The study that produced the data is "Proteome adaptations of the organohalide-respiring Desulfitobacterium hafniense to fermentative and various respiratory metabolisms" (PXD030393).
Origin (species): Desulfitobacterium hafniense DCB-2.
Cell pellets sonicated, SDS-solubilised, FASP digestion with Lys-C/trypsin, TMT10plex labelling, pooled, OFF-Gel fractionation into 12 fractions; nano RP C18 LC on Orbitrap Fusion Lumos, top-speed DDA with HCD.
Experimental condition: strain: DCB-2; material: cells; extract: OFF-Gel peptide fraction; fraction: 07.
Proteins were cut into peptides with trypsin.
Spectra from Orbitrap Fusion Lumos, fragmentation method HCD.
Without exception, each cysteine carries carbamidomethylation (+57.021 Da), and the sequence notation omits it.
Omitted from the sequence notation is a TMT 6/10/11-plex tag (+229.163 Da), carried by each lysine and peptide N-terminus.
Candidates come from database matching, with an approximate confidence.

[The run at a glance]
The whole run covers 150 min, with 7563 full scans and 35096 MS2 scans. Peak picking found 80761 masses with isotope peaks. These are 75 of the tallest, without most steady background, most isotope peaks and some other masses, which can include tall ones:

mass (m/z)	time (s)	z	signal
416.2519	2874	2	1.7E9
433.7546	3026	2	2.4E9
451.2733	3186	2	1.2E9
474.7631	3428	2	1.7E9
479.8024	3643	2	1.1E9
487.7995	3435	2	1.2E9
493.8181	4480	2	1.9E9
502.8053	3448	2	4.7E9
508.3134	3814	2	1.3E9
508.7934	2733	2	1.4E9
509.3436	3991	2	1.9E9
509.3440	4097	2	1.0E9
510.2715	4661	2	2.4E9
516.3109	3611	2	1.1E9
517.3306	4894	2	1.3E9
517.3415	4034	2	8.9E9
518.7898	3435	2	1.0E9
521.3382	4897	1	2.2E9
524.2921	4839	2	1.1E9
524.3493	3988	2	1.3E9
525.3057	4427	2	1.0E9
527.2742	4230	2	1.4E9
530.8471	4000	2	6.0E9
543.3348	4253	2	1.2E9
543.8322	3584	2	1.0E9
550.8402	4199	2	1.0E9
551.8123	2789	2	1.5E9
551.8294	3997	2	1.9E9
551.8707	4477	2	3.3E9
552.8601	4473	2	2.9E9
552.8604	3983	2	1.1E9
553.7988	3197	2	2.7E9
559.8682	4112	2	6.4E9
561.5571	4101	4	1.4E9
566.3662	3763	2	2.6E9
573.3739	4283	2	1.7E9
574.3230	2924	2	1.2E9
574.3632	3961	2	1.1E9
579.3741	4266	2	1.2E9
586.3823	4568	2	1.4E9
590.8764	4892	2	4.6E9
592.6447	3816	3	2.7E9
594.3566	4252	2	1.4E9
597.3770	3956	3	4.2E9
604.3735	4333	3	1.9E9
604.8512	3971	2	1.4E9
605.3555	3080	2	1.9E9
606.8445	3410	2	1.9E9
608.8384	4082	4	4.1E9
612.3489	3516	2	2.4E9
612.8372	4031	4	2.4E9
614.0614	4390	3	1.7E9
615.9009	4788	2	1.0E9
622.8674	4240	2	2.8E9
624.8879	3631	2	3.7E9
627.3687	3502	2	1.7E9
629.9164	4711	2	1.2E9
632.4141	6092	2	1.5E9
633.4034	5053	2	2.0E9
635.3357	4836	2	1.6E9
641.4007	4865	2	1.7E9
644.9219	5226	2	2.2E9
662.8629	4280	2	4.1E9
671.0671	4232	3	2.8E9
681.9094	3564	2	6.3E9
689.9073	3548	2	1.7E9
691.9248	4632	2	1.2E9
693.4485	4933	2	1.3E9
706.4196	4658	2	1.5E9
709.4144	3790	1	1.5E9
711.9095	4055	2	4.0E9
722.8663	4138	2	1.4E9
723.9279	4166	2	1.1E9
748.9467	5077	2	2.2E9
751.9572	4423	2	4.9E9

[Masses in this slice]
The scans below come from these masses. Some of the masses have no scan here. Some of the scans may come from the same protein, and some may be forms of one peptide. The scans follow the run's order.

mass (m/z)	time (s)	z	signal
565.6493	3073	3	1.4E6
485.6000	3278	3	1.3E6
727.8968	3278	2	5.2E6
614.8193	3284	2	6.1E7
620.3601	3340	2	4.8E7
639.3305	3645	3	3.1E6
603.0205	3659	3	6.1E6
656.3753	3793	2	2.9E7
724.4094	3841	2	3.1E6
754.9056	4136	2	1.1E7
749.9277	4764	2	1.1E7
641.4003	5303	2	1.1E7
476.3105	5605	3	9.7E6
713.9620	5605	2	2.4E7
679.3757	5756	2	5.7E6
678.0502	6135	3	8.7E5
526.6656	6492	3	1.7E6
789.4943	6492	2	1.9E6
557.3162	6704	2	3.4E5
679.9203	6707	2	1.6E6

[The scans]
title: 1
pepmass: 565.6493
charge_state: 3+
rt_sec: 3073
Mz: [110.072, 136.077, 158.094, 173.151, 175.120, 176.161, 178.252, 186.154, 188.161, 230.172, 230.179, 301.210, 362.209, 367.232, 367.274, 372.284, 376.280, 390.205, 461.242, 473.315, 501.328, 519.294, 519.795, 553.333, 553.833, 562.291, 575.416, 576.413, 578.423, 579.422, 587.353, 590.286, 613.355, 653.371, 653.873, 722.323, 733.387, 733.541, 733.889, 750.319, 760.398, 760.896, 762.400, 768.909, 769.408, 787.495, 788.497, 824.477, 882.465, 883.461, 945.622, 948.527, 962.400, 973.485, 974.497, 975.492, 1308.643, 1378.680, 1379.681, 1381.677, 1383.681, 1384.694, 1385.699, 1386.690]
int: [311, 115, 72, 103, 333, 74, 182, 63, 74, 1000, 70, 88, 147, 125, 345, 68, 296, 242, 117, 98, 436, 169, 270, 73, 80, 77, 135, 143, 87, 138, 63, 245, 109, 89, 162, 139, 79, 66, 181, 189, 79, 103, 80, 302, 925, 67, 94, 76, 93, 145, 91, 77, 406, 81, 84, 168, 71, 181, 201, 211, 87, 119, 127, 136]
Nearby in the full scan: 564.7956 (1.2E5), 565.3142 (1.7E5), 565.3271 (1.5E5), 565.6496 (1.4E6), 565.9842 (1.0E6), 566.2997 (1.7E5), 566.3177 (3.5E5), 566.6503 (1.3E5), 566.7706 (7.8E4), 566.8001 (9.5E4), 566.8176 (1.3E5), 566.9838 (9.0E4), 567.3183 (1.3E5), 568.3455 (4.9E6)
Match: CAECPDKK
Assignment confidence: firm
Source protein: Ferredoxin (Dhaf_3403, B8FPI9)
Fragment matches: {"230.172": "tag ion", "362.209": "a1", "367.274": "y2^2", "376.280": "y1", "390.205": "b1", "461.242": "b2", "473.315": "y4^2", "553.333": "y5^2", "553.833": "y5^2 iso1", "562.291": "a3", "590.286": "b3", "653.371": "y7^2", "722.323": "a4", "733.541": "y2", "750.319": "b4", "945.622": "y4", "962.400": "b6"}

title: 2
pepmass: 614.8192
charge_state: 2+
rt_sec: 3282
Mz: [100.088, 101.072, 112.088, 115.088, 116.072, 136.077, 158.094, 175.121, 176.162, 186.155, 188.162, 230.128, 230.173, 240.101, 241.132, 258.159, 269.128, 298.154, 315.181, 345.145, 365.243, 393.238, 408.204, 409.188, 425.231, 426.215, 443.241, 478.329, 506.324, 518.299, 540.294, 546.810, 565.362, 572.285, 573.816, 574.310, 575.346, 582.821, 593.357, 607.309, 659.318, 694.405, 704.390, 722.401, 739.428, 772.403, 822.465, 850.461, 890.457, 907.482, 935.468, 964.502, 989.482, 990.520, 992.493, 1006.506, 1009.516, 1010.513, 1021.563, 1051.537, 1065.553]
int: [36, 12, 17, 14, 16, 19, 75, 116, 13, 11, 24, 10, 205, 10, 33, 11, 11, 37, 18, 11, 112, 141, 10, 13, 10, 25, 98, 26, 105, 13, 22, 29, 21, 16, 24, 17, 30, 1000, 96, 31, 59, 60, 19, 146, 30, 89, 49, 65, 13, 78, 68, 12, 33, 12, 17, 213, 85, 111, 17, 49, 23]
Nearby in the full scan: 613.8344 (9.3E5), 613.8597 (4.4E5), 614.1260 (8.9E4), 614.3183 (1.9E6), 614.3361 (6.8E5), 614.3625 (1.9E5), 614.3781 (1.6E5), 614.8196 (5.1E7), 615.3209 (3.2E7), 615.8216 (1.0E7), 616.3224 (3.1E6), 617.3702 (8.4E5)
Match: YLSEQGM(+15.99)R
Assignment confidence: firm
Source protein: Cobyrinic acid ac-diamide synthase (Dhaf_2799, B8FXA4)
Fragment matches: {"101.072": "imm(Q)", "112.088": "imm(R-NH3)", "136.077": "imm(Y)", "158.094": "y1-NH3", "175.121": "y1", "230.173": "tag ion", "258.159": "y2-CH4SO", "315.181": "y3-CH4SO", "345.145": "internal SEQ", "365.243": "a1", "393.238": "b1", "443.241": "y4-CH4SO", "478.329": "a2", "506.324": "b2", "565.362": "a3", "572.285": "y5-CH4SO", "575.346": "b3-H2O", "582.821": "precursor-CH4SO^2", "593.357": "b3", "659.318": "y6-CH4SO", "694.405": "a4", "704.390": "b4-H2O", "722.401": "b4", "772.403": "y7-CH4SO", "822.465": "a5", "850.461": "b5", "890.457": "b6-NH3", "907.482": "b6", "990.520": "b7-CH4SO"}

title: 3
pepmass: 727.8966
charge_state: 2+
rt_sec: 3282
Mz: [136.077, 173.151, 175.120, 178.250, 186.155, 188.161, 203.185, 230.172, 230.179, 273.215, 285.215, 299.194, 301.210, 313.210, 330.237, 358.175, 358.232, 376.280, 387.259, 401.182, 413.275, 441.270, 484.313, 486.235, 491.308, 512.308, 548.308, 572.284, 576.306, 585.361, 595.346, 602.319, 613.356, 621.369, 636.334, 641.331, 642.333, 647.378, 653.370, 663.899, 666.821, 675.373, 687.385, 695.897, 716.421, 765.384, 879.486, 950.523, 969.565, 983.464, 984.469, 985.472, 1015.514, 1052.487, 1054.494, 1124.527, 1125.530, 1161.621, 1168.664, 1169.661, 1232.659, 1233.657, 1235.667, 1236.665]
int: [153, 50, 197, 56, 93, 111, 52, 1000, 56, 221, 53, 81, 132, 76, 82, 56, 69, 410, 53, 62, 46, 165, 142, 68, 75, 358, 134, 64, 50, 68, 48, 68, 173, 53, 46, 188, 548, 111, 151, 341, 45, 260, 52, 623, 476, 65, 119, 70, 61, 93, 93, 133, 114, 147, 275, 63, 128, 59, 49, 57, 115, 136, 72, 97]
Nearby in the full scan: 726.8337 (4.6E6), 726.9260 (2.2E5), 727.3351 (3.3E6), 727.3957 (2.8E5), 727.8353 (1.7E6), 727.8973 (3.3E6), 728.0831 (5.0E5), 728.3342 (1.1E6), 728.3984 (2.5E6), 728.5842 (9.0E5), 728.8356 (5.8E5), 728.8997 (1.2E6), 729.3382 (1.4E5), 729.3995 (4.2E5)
Match: M(+15.99)QAYPQDK
Assignment confidence: firm
Source protein: Ferredoxin (Dhaf_3403, B8FPI9)
Fragment matches: {"136.077": "imm(Y)", "230.172": "tag ion", "376.280": "y1", "441.270": "b2-CH4SO", "491.308": "y2", "512.308": "b3-CH4SO", "548.308": "a3", "576.306": "b3", "675.373": "b4-CH4SO", "695.897": "precursor-CH4SO^2", "716.421": "y4", "879.486": "y5", "950.523": "y6", "1015.514": "b7-CH4SO"}

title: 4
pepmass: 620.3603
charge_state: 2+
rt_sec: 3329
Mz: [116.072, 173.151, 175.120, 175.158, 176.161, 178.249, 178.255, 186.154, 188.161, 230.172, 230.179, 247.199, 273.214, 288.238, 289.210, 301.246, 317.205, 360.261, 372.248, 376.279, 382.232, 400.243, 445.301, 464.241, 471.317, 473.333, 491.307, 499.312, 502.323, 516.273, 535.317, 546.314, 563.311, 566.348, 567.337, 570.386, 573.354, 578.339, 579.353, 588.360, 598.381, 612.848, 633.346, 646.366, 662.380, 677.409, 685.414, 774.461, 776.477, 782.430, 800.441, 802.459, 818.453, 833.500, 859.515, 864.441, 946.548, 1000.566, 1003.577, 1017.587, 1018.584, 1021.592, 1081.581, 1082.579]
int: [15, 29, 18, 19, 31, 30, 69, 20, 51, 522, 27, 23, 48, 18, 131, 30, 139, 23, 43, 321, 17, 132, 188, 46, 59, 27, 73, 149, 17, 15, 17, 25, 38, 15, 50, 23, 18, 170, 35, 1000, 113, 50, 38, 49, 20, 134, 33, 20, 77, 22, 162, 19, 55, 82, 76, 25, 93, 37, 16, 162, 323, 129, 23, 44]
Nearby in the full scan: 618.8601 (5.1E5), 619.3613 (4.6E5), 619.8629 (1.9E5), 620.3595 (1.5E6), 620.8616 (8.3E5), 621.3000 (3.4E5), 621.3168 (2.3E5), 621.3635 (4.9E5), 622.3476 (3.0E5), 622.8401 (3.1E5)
Match: SM(+15.99)VVSDK
Assignment confidence: firm
Source protein: Transcriptional regulator, LysR family (Dhaf_4615, B8FXL5)
Fragment matches: {"230.172": "tag ion", "289.210": "a1", "317.205": "b1", "376.279": "y1", "400.243": "b2-CH4SO", "464.241": "b2", "491.307": "y2", "499.312": "b3-CH4SO", "535.317": "a3", "563.311": "b3", "578.339": "y3", "588.360": "precursor-CH4SO^2", "598.381": "b4-CH4SO", "662.380": "b4", "677.409": "y4", "685.414": "b5-CH4SO", "776.477": "y5", "800.441": "b6-CH4SO", "859.515": "y6-CH4SO", "864.441": "b6"}

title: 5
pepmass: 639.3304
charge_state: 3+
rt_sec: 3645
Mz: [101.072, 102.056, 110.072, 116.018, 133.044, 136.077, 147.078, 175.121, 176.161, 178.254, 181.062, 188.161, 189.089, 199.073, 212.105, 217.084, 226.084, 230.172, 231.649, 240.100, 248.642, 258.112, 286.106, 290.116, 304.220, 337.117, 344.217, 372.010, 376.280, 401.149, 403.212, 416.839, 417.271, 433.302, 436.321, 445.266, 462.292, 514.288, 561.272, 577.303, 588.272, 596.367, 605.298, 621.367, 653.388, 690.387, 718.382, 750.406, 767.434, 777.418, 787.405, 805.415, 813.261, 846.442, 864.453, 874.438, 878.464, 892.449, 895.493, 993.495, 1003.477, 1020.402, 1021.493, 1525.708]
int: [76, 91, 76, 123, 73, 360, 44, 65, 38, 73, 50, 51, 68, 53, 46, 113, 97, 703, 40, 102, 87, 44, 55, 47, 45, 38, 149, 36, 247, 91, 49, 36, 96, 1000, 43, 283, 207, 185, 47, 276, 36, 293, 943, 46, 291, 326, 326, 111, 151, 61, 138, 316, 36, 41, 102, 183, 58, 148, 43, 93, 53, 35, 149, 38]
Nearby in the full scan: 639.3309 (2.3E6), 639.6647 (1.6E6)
Match: NTCISSEQNGYGK
Assignment confidence: firm
Source protein: HipA-like C-terminal domain-containing protein (Dhaf_4948, B8G0K5)
Fragment matches: {"101.072": "imm(Q)", "102.056": "imm(E)", "133.044": "imm(C(cam))", "136.077": "imm(Y)", "189.089": "internal SE-CO", "199.073": "internal SE-H2O", "217.084": "internal SE", "230.172": "tag ion", "240.100": "internal EQ-H2O", "258.112": "internal EQ", "344.217": "b1", "376.280": "y1", "417.271": "a2", "433.302": "y2", "445.266": "b2", "577.303": "a3", "588.272": "b3-NH3", "596.367": "y3", "605.298": "b3", "653.388": "y4", "690.387": "a4", "718.382": "b4", "750.406": "y5-NH3", "767.434": "y5", "777.418": "a5", "787.405": "b5-H2O", "805.415": "b5", "864.453": "a6", "874.438": "b6-H2O", "878.464": "y6-NH3", "892.449": "b6", "895.493": "y6", "993.495": "a7", "1003.477": "b7-H2O", "1021.493": "b7"}

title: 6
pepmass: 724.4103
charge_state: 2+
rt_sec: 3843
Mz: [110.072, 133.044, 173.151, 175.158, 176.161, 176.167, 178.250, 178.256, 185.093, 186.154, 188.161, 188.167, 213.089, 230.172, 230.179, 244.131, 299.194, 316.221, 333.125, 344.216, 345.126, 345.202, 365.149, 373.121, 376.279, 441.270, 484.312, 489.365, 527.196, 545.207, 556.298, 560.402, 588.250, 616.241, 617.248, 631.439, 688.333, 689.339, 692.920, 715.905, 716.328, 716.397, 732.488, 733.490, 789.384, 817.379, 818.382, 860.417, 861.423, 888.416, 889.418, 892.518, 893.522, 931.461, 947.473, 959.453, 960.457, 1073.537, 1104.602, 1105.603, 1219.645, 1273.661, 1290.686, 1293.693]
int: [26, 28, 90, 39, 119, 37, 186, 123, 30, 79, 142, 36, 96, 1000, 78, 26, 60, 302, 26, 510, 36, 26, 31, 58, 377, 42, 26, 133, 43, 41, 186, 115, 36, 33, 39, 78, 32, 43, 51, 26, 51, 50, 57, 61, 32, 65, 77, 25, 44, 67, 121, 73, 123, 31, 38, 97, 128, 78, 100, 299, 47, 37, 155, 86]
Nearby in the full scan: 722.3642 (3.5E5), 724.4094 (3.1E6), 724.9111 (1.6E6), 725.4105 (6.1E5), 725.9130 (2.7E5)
Match: NPDCTAALK
Assignment confidence: firm
Source protein: HipA-like C-terminal domain-containing protein (Dhaf_4948, B8G0K5)
Fragment matches: {"133.044": "imm(C(cam))", "230.172": "tag ion", "244.131": "internal TAA", "316.221": "y4^2", "333.125": "internal CTA", "344.216": "b1", "373.121": "internal PDC", "376.279": "y1", "441.270": "b2", "489.365": "y2", "545.207": "internal PDCTA", "556.298": "b3", "560.402": "y3", "616.241": "internal PDCTAA", "631.439": "y4", "688.333": "a4", "716.328": "b4", "732.488": "y5", "789.384": "a5", "817.379": "b5", "860.417": "a6", "888.416": "b6", "892.518": "y6", "931.461": "a7", "959.453": "b7", "1104.602": "y8"}

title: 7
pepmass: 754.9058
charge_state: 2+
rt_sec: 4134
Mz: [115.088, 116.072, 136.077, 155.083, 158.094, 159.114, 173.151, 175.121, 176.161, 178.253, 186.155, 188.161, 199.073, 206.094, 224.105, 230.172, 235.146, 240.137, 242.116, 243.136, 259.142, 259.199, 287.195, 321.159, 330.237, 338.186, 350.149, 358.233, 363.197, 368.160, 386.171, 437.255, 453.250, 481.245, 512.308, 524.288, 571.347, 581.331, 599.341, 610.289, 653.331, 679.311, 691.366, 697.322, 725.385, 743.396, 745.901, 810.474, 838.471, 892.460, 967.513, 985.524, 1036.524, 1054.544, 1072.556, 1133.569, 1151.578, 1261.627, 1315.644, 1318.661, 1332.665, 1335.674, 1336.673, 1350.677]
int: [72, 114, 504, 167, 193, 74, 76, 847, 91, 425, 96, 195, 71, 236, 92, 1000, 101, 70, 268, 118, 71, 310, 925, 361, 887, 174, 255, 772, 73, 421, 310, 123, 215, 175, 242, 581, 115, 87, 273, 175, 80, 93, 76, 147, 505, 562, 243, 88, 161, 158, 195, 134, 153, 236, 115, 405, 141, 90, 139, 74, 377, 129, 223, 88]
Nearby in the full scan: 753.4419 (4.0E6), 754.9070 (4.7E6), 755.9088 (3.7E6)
Match: no confident match

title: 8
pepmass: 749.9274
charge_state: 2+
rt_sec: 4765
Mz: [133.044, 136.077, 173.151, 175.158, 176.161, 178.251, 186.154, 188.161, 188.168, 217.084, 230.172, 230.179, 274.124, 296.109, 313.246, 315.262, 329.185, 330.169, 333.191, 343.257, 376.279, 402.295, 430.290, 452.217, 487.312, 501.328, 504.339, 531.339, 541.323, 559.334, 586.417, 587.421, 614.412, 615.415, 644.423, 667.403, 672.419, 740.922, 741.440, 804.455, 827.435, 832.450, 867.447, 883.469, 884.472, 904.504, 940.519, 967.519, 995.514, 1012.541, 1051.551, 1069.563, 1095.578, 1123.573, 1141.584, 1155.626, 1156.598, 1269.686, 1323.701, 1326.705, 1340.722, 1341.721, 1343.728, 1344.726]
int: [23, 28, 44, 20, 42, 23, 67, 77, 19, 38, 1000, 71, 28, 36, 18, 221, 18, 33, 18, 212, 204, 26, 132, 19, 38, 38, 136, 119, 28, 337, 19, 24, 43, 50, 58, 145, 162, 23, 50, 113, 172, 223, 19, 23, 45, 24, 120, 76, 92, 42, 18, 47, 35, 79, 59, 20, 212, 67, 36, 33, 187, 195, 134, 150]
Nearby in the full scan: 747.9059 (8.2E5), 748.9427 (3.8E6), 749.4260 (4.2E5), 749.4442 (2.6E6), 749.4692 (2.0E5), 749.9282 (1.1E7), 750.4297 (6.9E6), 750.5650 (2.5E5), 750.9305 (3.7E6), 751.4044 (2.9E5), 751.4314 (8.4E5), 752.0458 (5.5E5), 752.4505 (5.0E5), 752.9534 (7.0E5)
Match: ISELCYQK
Assignment confidence: firm
Source protein: Prevent-host-death family protein (Dhaf_4491, B8FWJ4)
Fragment matches: {"133.044": "imm(C(cam))", "136.077": "imm(Y)", "217.084": "internal SE", "230.172": "tag ion", "274.124": "internal LC", "315.262": "a1", "330.169": "internal SEL", "343.257": "b1", "376.279": "y1", "402.295": "a2", "430.290": "b2", "487.312": "y2-NH3", "504.339": "y2", "531.339": "a3", "541.323": "b3-H2O", "559.334": "b3", "644.423": "a4", "667.403": "y3", "672.419": "b4", "740.922": "precursor-H2O^2", "804.455": "a5", "827.435": "y4", "832.450": "b5", "940.519": "y5", "967.519": "a6", "995.514": "b6", "1051.551": "y6-H2O", "1069.563": "y6", "1095.578": "a7", "1123.573": "b7", "1156.598": "y7"}

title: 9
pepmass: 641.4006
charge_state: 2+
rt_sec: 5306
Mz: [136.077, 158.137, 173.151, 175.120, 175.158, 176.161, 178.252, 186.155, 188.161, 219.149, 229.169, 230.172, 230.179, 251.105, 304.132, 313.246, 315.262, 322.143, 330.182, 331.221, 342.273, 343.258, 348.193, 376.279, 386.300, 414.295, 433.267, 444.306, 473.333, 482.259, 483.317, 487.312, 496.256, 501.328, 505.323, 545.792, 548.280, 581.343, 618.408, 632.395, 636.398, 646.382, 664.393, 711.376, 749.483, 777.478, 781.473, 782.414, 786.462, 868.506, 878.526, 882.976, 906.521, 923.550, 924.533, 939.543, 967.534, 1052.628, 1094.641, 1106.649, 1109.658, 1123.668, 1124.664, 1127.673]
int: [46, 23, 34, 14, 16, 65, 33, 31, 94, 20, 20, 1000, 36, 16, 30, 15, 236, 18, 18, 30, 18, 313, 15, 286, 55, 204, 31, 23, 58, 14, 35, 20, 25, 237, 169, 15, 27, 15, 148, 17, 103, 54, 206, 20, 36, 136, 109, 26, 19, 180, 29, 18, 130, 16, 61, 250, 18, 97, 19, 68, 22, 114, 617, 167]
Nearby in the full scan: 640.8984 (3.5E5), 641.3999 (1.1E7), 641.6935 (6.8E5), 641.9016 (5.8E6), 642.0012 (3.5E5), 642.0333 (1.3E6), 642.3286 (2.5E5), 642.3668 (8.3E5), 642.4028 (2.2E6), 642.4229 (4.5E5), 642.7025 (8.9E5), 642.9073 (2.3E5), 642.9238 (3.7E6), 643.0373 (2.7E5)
Match: LASYLEK
Assignment confidence: firm
Fragment matches: {"136.077": "imm(Y)", "230.172": "tag ion", "251.105": "internal SY", "304.132": "internal ASY-H2O", "315.262": "a1", "322.143": "internal ASY", "343.258": "b1", "376.279": "y1", "386.300": "a2", "414.295": "b2", "473.333": "a3", "483.317": "b3-H2O", "487.312": "y2-H2O", "501.328": "b3", "505.323": "y2", "618.408": "y3", "632.395": "precursor-H2O^2", "636.398": "a4", "646.382": "b4-H2O", "664.393": "b4", "749.483": "a5", "777.478": "b5", "781.473": "y4", "868.506": "y5", "878.526": "a6", "906.521": "b6", "939.543": "y6"}

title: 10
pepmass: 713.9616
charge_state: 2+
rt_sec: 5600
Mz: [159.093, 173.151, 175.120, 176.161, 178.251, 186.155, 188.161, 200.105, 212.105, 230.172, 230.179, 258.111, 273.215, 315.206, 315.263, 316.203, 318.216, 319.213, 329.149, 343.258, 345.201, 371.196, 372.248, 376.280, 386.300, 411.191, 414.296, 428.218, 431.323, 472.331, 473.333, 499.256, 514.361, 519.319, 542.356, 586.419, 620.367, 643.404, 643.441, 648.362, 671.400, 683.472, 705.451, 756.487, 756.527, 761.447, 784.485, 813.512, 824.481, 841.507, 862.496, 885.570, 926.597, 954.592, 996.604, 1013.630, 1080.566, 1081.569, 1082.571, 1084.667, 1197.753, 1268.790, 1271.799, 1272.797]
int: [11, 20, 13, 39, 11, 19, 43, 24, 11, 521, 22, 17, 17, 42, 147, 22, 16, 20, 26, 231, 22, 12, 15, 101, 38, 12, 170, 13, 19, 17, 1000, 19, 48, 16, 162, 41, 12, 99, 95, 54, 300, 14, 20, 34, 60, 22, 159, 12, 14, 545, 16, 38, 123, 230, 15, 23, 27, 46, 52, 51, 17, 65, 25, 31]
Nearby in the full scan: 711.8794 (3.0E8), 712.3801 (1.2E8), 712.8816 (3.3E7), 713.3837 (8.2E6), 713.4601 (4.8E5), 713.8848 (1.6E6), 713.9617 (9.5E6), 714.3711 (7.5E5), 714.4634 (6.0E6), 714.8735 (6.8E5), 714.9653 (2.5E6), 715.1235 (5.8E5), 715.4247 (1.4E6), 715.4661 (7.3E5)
Match: LAQELGIPK
Assignment confidence: firm
Source protein: Cobyrinic acid ac-diamide synthase (Dhaf_2799, B8FXA4)
Fragment matches: {"200.105": "internal AQ", "230.172": "tag ion", "258.111": "internal QE", "315.263": "a1", "329.149": "internal AQE", "343.258": "b1", "371.196": "internal QEL", "376.280": "y1", "386.300": "a2", "414.296": "b2", "428.218": "internal QELG", "473.333": "y2", "514.361": "a3", "542.356": "b3", "586.419": "y3", "643.404": "a4", "643.441": "y4", "671.400": "b4", "705.451": "precursor-NH3^2", "756.487": "a5", "756.527": "y5", "784.485": "b5", "813.512": "a6", "824.481": "b6-NH3", "841.507": "b6", "885.570": "y6", "926.597": "a7", "954.592": "b7", "996.604": "y7-NH3", "1013.630": "y7", "1084.667": "y8"}
Apparently also in the isolation window: AAFEITPTGPNQPIPK, charge 3, m/z 713.75; its peaks: b2 372.248, b3 519.319, b4 648.362, y4 683.472, b5 761.447, b6 862.496

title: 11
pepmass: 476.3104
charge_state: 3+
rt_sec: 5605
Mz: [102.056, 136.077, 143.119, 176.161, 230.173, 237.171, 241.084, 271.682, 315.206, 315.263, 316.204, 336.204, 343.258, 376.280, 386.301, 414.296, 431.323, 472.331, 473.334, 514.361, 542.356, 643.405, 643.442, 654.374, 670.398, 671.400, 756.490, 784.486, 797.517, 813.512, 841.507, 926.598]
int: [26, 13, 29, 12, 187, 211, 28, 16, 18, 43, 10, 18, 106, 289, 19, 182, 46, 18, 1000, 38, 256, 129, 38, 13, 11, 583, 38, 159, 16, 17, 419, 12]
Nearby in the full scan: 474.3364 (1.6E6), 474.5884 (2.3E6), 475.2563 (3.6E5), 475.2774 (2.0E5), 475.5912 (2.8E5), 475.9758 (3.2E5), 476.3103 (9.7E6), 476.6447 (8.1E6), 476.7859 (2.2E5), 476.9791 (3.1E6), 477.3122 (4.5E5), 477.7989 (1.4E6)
Same neutral mass as scan 10, in a different charge state and at about the same time. The peaks in common include scan 10's b2, b3, b4, b5, b6, y1, y2 and y4.
Match: LAQELGIPK
Assignment confidence: firm
Source protein: Cobyrinic acid ac-diamide synthase (Dhaf_2799, B8FXA4)
Fragment matches: {"102.056": "imm(E)", "230.173": "tag ion", "237.171": "y2^2", "315.263": "a1", "343.258": "b1", "376.280": "y1", "386.301": "a2", "414.296": "b2", "473.334": "y2", "514.361": "a3", "542.356": "b3", "643.405": "a4", "643.442": "y4", "654.374": "b4-NH3", "671.400": "b4", "756.490": "a5", "784.486": "b5", "813.512": "a6", "841.507": "b6"}

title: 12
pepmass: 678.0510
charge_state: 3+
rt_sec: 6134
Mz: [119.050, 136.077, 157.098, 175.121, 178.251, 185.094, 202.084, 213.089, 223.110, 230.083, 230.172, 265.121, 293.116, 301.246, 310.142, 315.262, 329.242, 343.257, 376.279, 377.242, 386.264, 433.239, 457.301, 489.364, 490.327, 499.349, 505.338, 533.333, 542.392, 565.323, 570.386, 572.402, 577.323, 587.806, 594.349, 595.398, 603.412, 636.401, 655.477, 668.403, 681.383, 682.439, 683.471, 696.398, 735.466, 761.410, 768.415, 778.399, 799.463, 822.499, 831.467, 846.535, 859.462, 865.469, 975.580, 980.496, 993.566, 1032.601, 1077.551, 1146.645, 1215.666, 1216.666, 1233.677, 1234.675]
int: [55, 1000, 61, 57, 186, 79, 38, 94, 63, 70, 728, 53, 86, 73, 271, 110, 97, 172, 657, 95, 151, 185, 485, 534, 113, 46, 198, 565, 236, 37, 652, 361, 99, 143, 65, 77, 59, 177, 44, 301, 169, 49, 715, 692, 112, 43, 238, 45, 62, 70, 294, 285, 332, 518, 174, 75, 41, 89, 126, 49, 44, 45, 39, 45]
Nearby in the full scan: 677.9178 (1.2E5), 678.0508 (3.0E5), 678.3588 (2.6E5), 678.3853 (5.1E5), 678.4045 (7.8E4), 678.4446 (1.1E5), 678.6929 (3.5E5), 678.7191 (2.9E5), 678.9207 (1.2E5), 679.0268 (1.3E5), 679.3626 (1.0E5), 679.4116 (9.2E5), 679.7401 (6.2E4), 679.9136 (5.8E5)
Match: INILYEGNSYM(+15.99)LK
Assignment confidence: firm
Source protein: HipA-like C-terminal domain-containing protein (Dhaf_4948, B8G0K5)
Fragment matches: {"136.077": "imm(Y)", "202.084": "internal NS", "230.172": "tag ion", "265.121": "internal YE-CO", "293.116": "internal YE", "315.262": "a1", "343.257": "b1", "376.279": "y1", "457.301": "b2", "489.364": "y2", "542.392": "a3", "570.386": "b3", "572.402": "y3-CH4SO", "636.401": "y3", "655.477": "a4", "683.471": "b4", "735.466": "y4-CH4SO", "799.463": "y4", "822.499": "y5-CH4SO", "846.535": "b5", "975.580": "b6", "993.566": "y7-CH4SO", "1032.601": "b7", "1146.645": "b8", "1215.666": "b9-H2O", "1216.666": "b9-H2O iso1", "1233.677": "b9", "1234.675": "b9 iso1"}

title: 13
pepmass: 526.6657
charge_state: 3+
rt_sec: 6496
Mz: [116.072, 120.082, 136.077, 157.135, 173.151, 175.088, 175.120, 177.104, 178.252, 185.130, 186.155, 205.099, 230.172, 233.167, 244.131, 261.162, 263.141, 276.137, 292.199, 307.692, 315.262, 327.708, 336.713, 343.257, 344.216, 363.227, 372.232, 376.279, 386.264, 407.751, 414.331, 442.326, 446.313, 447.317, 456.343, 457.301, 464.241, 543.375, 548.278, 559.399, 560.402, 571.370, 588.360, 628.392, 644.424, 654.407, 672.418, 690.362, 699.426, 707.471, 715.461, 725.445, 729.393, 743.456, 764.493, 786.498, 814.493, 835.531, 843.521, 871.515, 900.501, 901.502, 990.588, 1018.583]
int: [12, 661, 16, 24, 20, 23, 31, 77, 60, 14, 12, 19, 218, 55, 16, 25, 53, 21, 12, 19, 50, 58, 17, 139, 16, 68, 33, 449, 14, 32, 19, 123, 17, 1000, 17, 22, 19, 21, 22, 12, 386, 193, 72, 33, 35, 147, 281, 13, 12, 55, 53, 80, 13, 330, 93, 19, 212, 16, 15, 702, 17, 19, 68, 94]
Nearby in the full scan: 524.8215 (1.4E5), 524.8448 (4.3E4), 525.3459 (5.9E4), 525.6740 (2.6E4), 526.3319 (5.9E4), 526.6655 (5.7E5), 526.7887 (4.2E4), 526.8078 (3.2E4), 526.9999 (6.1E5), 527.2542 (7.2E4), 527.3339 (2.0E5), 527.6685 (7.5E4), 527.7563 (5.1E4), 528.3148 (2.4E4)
Match: LVETAAGFLAK
Assignment confidence: firm
Source protein: Transcriptional regulator, AbrB family (Dhaf_0133, B8FZB9)
Fragment matches: {"120.082": "imm(F)", "157.135": "internal LA-CO", "177.104": "internal GF-CO", "185.130": "internal LA", "205.099": "internal GF", "230.172": "tag ion", "233.167": "internal FL-CO", "244.131": "internal TAA", "261.162": "internal FL", "276.137": "internal AGF", "315.262": "a1", "343.257": "b1", "376.279": "y1", "414.331": "a2", "442.326": "b2", "447.317": "y2", "543.375": "a3", "560.402": "y3", "571.370": "b3", "644.424": "a4", "654.407": "b4-H2O", "672.418": "b4", "707.471": "y4", "715.461": "a5", "725.445": "b5-H2O", "743.456": "b5", "764.493": "y5", "786.498": "a6", "814.493": "b6", "835.531": "y6", "843.521": "a7", "871.515": "b7", "990.588": "y8-NH3", "1018.583": "b8"}

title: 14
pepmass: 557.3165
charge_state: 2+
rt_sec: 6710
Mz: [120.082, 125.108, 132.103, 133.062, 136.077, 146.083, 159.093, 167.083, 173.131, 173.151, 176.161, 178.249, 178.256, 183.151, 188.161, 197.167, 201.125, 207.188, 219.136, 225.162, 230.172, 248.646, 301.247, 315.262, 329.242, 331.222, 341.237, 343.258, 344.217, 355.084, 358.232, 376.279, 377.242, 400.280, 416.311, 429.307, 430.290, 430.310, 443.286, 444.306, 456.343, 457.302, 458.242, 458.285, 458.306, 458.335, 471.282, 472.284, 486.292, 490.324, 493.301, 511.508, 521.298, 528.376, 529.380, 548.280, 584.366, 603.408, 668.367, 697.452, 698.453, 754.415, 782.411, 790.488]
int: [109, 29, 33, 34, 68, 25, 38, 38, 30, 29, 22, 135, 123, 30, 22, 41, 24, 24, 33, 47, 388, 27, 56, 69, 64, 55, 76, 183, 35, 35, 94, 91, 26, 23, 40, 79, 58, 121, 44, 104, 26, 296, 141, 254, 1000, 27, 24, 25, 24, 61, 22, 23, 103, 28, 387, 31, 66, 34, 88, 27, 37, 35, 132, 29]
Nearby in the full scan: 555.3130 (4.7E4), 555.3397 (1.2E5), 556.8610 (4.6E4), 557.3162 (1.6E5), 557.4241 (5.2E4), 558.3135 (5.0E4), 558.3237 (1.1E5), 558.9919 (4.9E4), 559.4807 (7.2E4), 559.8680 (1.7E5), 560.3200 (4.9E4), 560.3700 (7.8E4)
Match: QYFNISL
Assignment confidence: fair
Source protein: Putative transcriptional regulator, ArsR family (Dhaf_1616, B8FPD9), if the peptide is right
Fragment matches: {"120.082": "imm(F)", "132.103": "y1", "136.077": "imm(Y)", "201.125": "y2-H2O", "219.136": "y2", "230.172": "tag ion", "358.232": "b1", "493.301": "a2", "521.298": "b2", "668.367": "b3", "754.415": "a4", "782.411": "b4"}

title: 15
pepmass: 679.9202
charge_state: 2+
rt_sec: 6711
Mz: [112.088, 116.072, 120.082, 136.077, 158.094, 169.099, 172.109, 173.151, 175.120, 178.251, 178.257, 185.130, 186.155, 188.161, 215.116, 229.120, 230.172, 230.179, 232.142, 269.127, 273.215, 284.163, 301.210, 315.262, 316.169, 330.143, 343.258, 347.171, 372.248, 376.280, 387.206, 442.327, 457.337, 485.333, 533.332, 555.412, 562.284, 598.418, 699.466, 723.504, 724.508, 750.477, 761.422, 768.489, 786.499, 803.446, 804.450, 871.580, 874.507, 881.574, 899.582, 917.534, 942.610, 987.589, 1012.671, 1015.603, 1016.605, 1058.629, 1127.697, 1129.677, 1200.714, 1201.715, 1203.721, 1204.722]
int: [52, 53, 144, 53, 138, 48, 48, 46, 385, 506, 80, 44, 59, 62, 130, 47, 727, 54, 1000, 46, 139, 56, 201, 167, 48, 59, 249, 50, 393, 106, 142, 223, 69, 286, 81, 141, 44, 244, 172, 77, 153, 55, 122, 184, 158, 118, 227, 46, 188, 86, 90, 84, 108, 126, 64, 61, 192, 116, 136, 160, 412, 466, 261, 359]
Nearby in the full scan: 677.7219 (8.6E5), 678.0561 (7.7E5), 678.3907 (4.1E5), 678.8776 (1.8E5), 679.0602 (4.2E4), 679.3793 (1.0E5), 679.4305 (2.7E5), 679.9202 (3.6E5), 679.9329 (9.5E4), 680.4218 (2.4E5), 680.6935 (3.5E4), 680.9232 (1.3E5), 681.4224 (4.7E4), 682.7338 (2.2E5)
Match: AAILTSLLDGR
Assignment confidence: firm
Source protein: Putative transcriptional regulator, ArsR family (Dhaf_1616, B8FPD9)
Fragment matches: {"112.088": "imm(R-NH3)", "158.094": "y1-NH3", "175.120": "y1", "185.130": "internal AI", "215.116": "y2-NH3", "229.120": "internal LD", "230.172": "tag ion", "232.142": "y2", "273.215": "a1", "301.210": "b1", "330.143": "y3-NH3", "347.171": "y3", "372.248": "b2", "457.337": "a3", "485.333": "b3", "598.418": "b4", "699.466": "b5", "761.422": "y7", "768.489": "b6-H2O", "786.499": "b6", "874.507": "y8", "881.574": "b7-H2O", "899.582": "b7", "987.589": "y9", "1012.671": "b8", "1058.629": "y10", "1127.697": "b9"}

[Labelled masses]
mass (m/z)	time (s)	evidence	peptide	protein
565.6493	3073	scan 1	CAECPDKK	Ferredoxin (B8FPI9)
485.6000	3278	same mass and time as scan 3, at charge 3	M(+15.99)QAYPQDK	Ferredoxin (B8FPI9)
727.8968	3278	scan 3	M(+15.99)QAYPQDK	Ferredoxin (B8FPI9)
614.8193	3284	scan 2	YLSEQGM(+15.99)R	Cobyrinic acid ac-diamide synthase (B8FXA4)
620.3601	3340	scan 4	SM(+15.99)VVSDK	Transcriptional regulator, LysR family (B8FXL5)
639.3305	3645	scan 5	NTCISSEQNGYGK	HipA-like C-terminal domain-containing protein (B8G0K5)
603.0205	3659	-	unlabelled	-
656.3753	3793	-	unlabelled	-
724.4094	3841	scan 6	NPDCTAALK	HipA-like C-terminal domain-containing protein (B8G0K5)
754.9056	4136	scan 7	unlabelled	-
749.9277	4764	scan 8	ISELCYQK	Prevent-host-death family protein (B8FWJ4)
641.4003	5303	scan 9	LASYLEK	-
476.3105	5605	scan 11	LAQELGIPK	Cobyrinic acid ac-diamide synthase (B8FXA4)
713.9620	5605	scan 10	LAQELGIPK	Cobyrinic acid ac-diamide synthase (B8FXA4)
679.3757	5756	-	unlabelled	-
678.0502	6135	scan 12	INILYEGNSYM(+15.99)LK	HipA-like C-terminal domain-containing protein (B8G0K5)
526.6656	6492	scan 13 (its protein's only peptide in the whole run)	LVETAAGFLAK	Transcriptional regulator, AbrB family (B8FZB9) (rests on one peptide)
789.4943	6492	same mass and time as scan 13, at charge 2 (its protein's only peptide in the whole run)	LVETAAGFLAK	Transcriptional regulator, AbrB family (B8FZB9) (rests on one peptide)
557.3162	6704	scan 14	QYFNISL (uncertain)	Putative transcriptional regulator, ArsR family (B8FPD9), if the peptide is right
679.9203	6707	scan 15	AAILTSLLDGR	Putative transcriptional regulator, ArsR family (B8FPD9)

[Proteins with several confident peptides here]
- Scans 1 and 3: 2 peptides of Ferredoxin (Dhaf_3403, B8FPI9). These scans cover residues 125-132 and 224-231 of its 347 residues.
- Scans 2, 10 and 11: 2 peptides of Cobyrinic acid ac-diamide synthase (Dhaf_2799, B8FXA4). These scans cover residues 23-30 and 177-185 of its 255 residues.
- Scans 5, 6 and 12: 3 peptides of HipA-like C-terminal domain-containing protein (Dhaf_4948, B8G0K5). These scans cover residues 23-35, 108-120 and 236-244 of its 314 residues.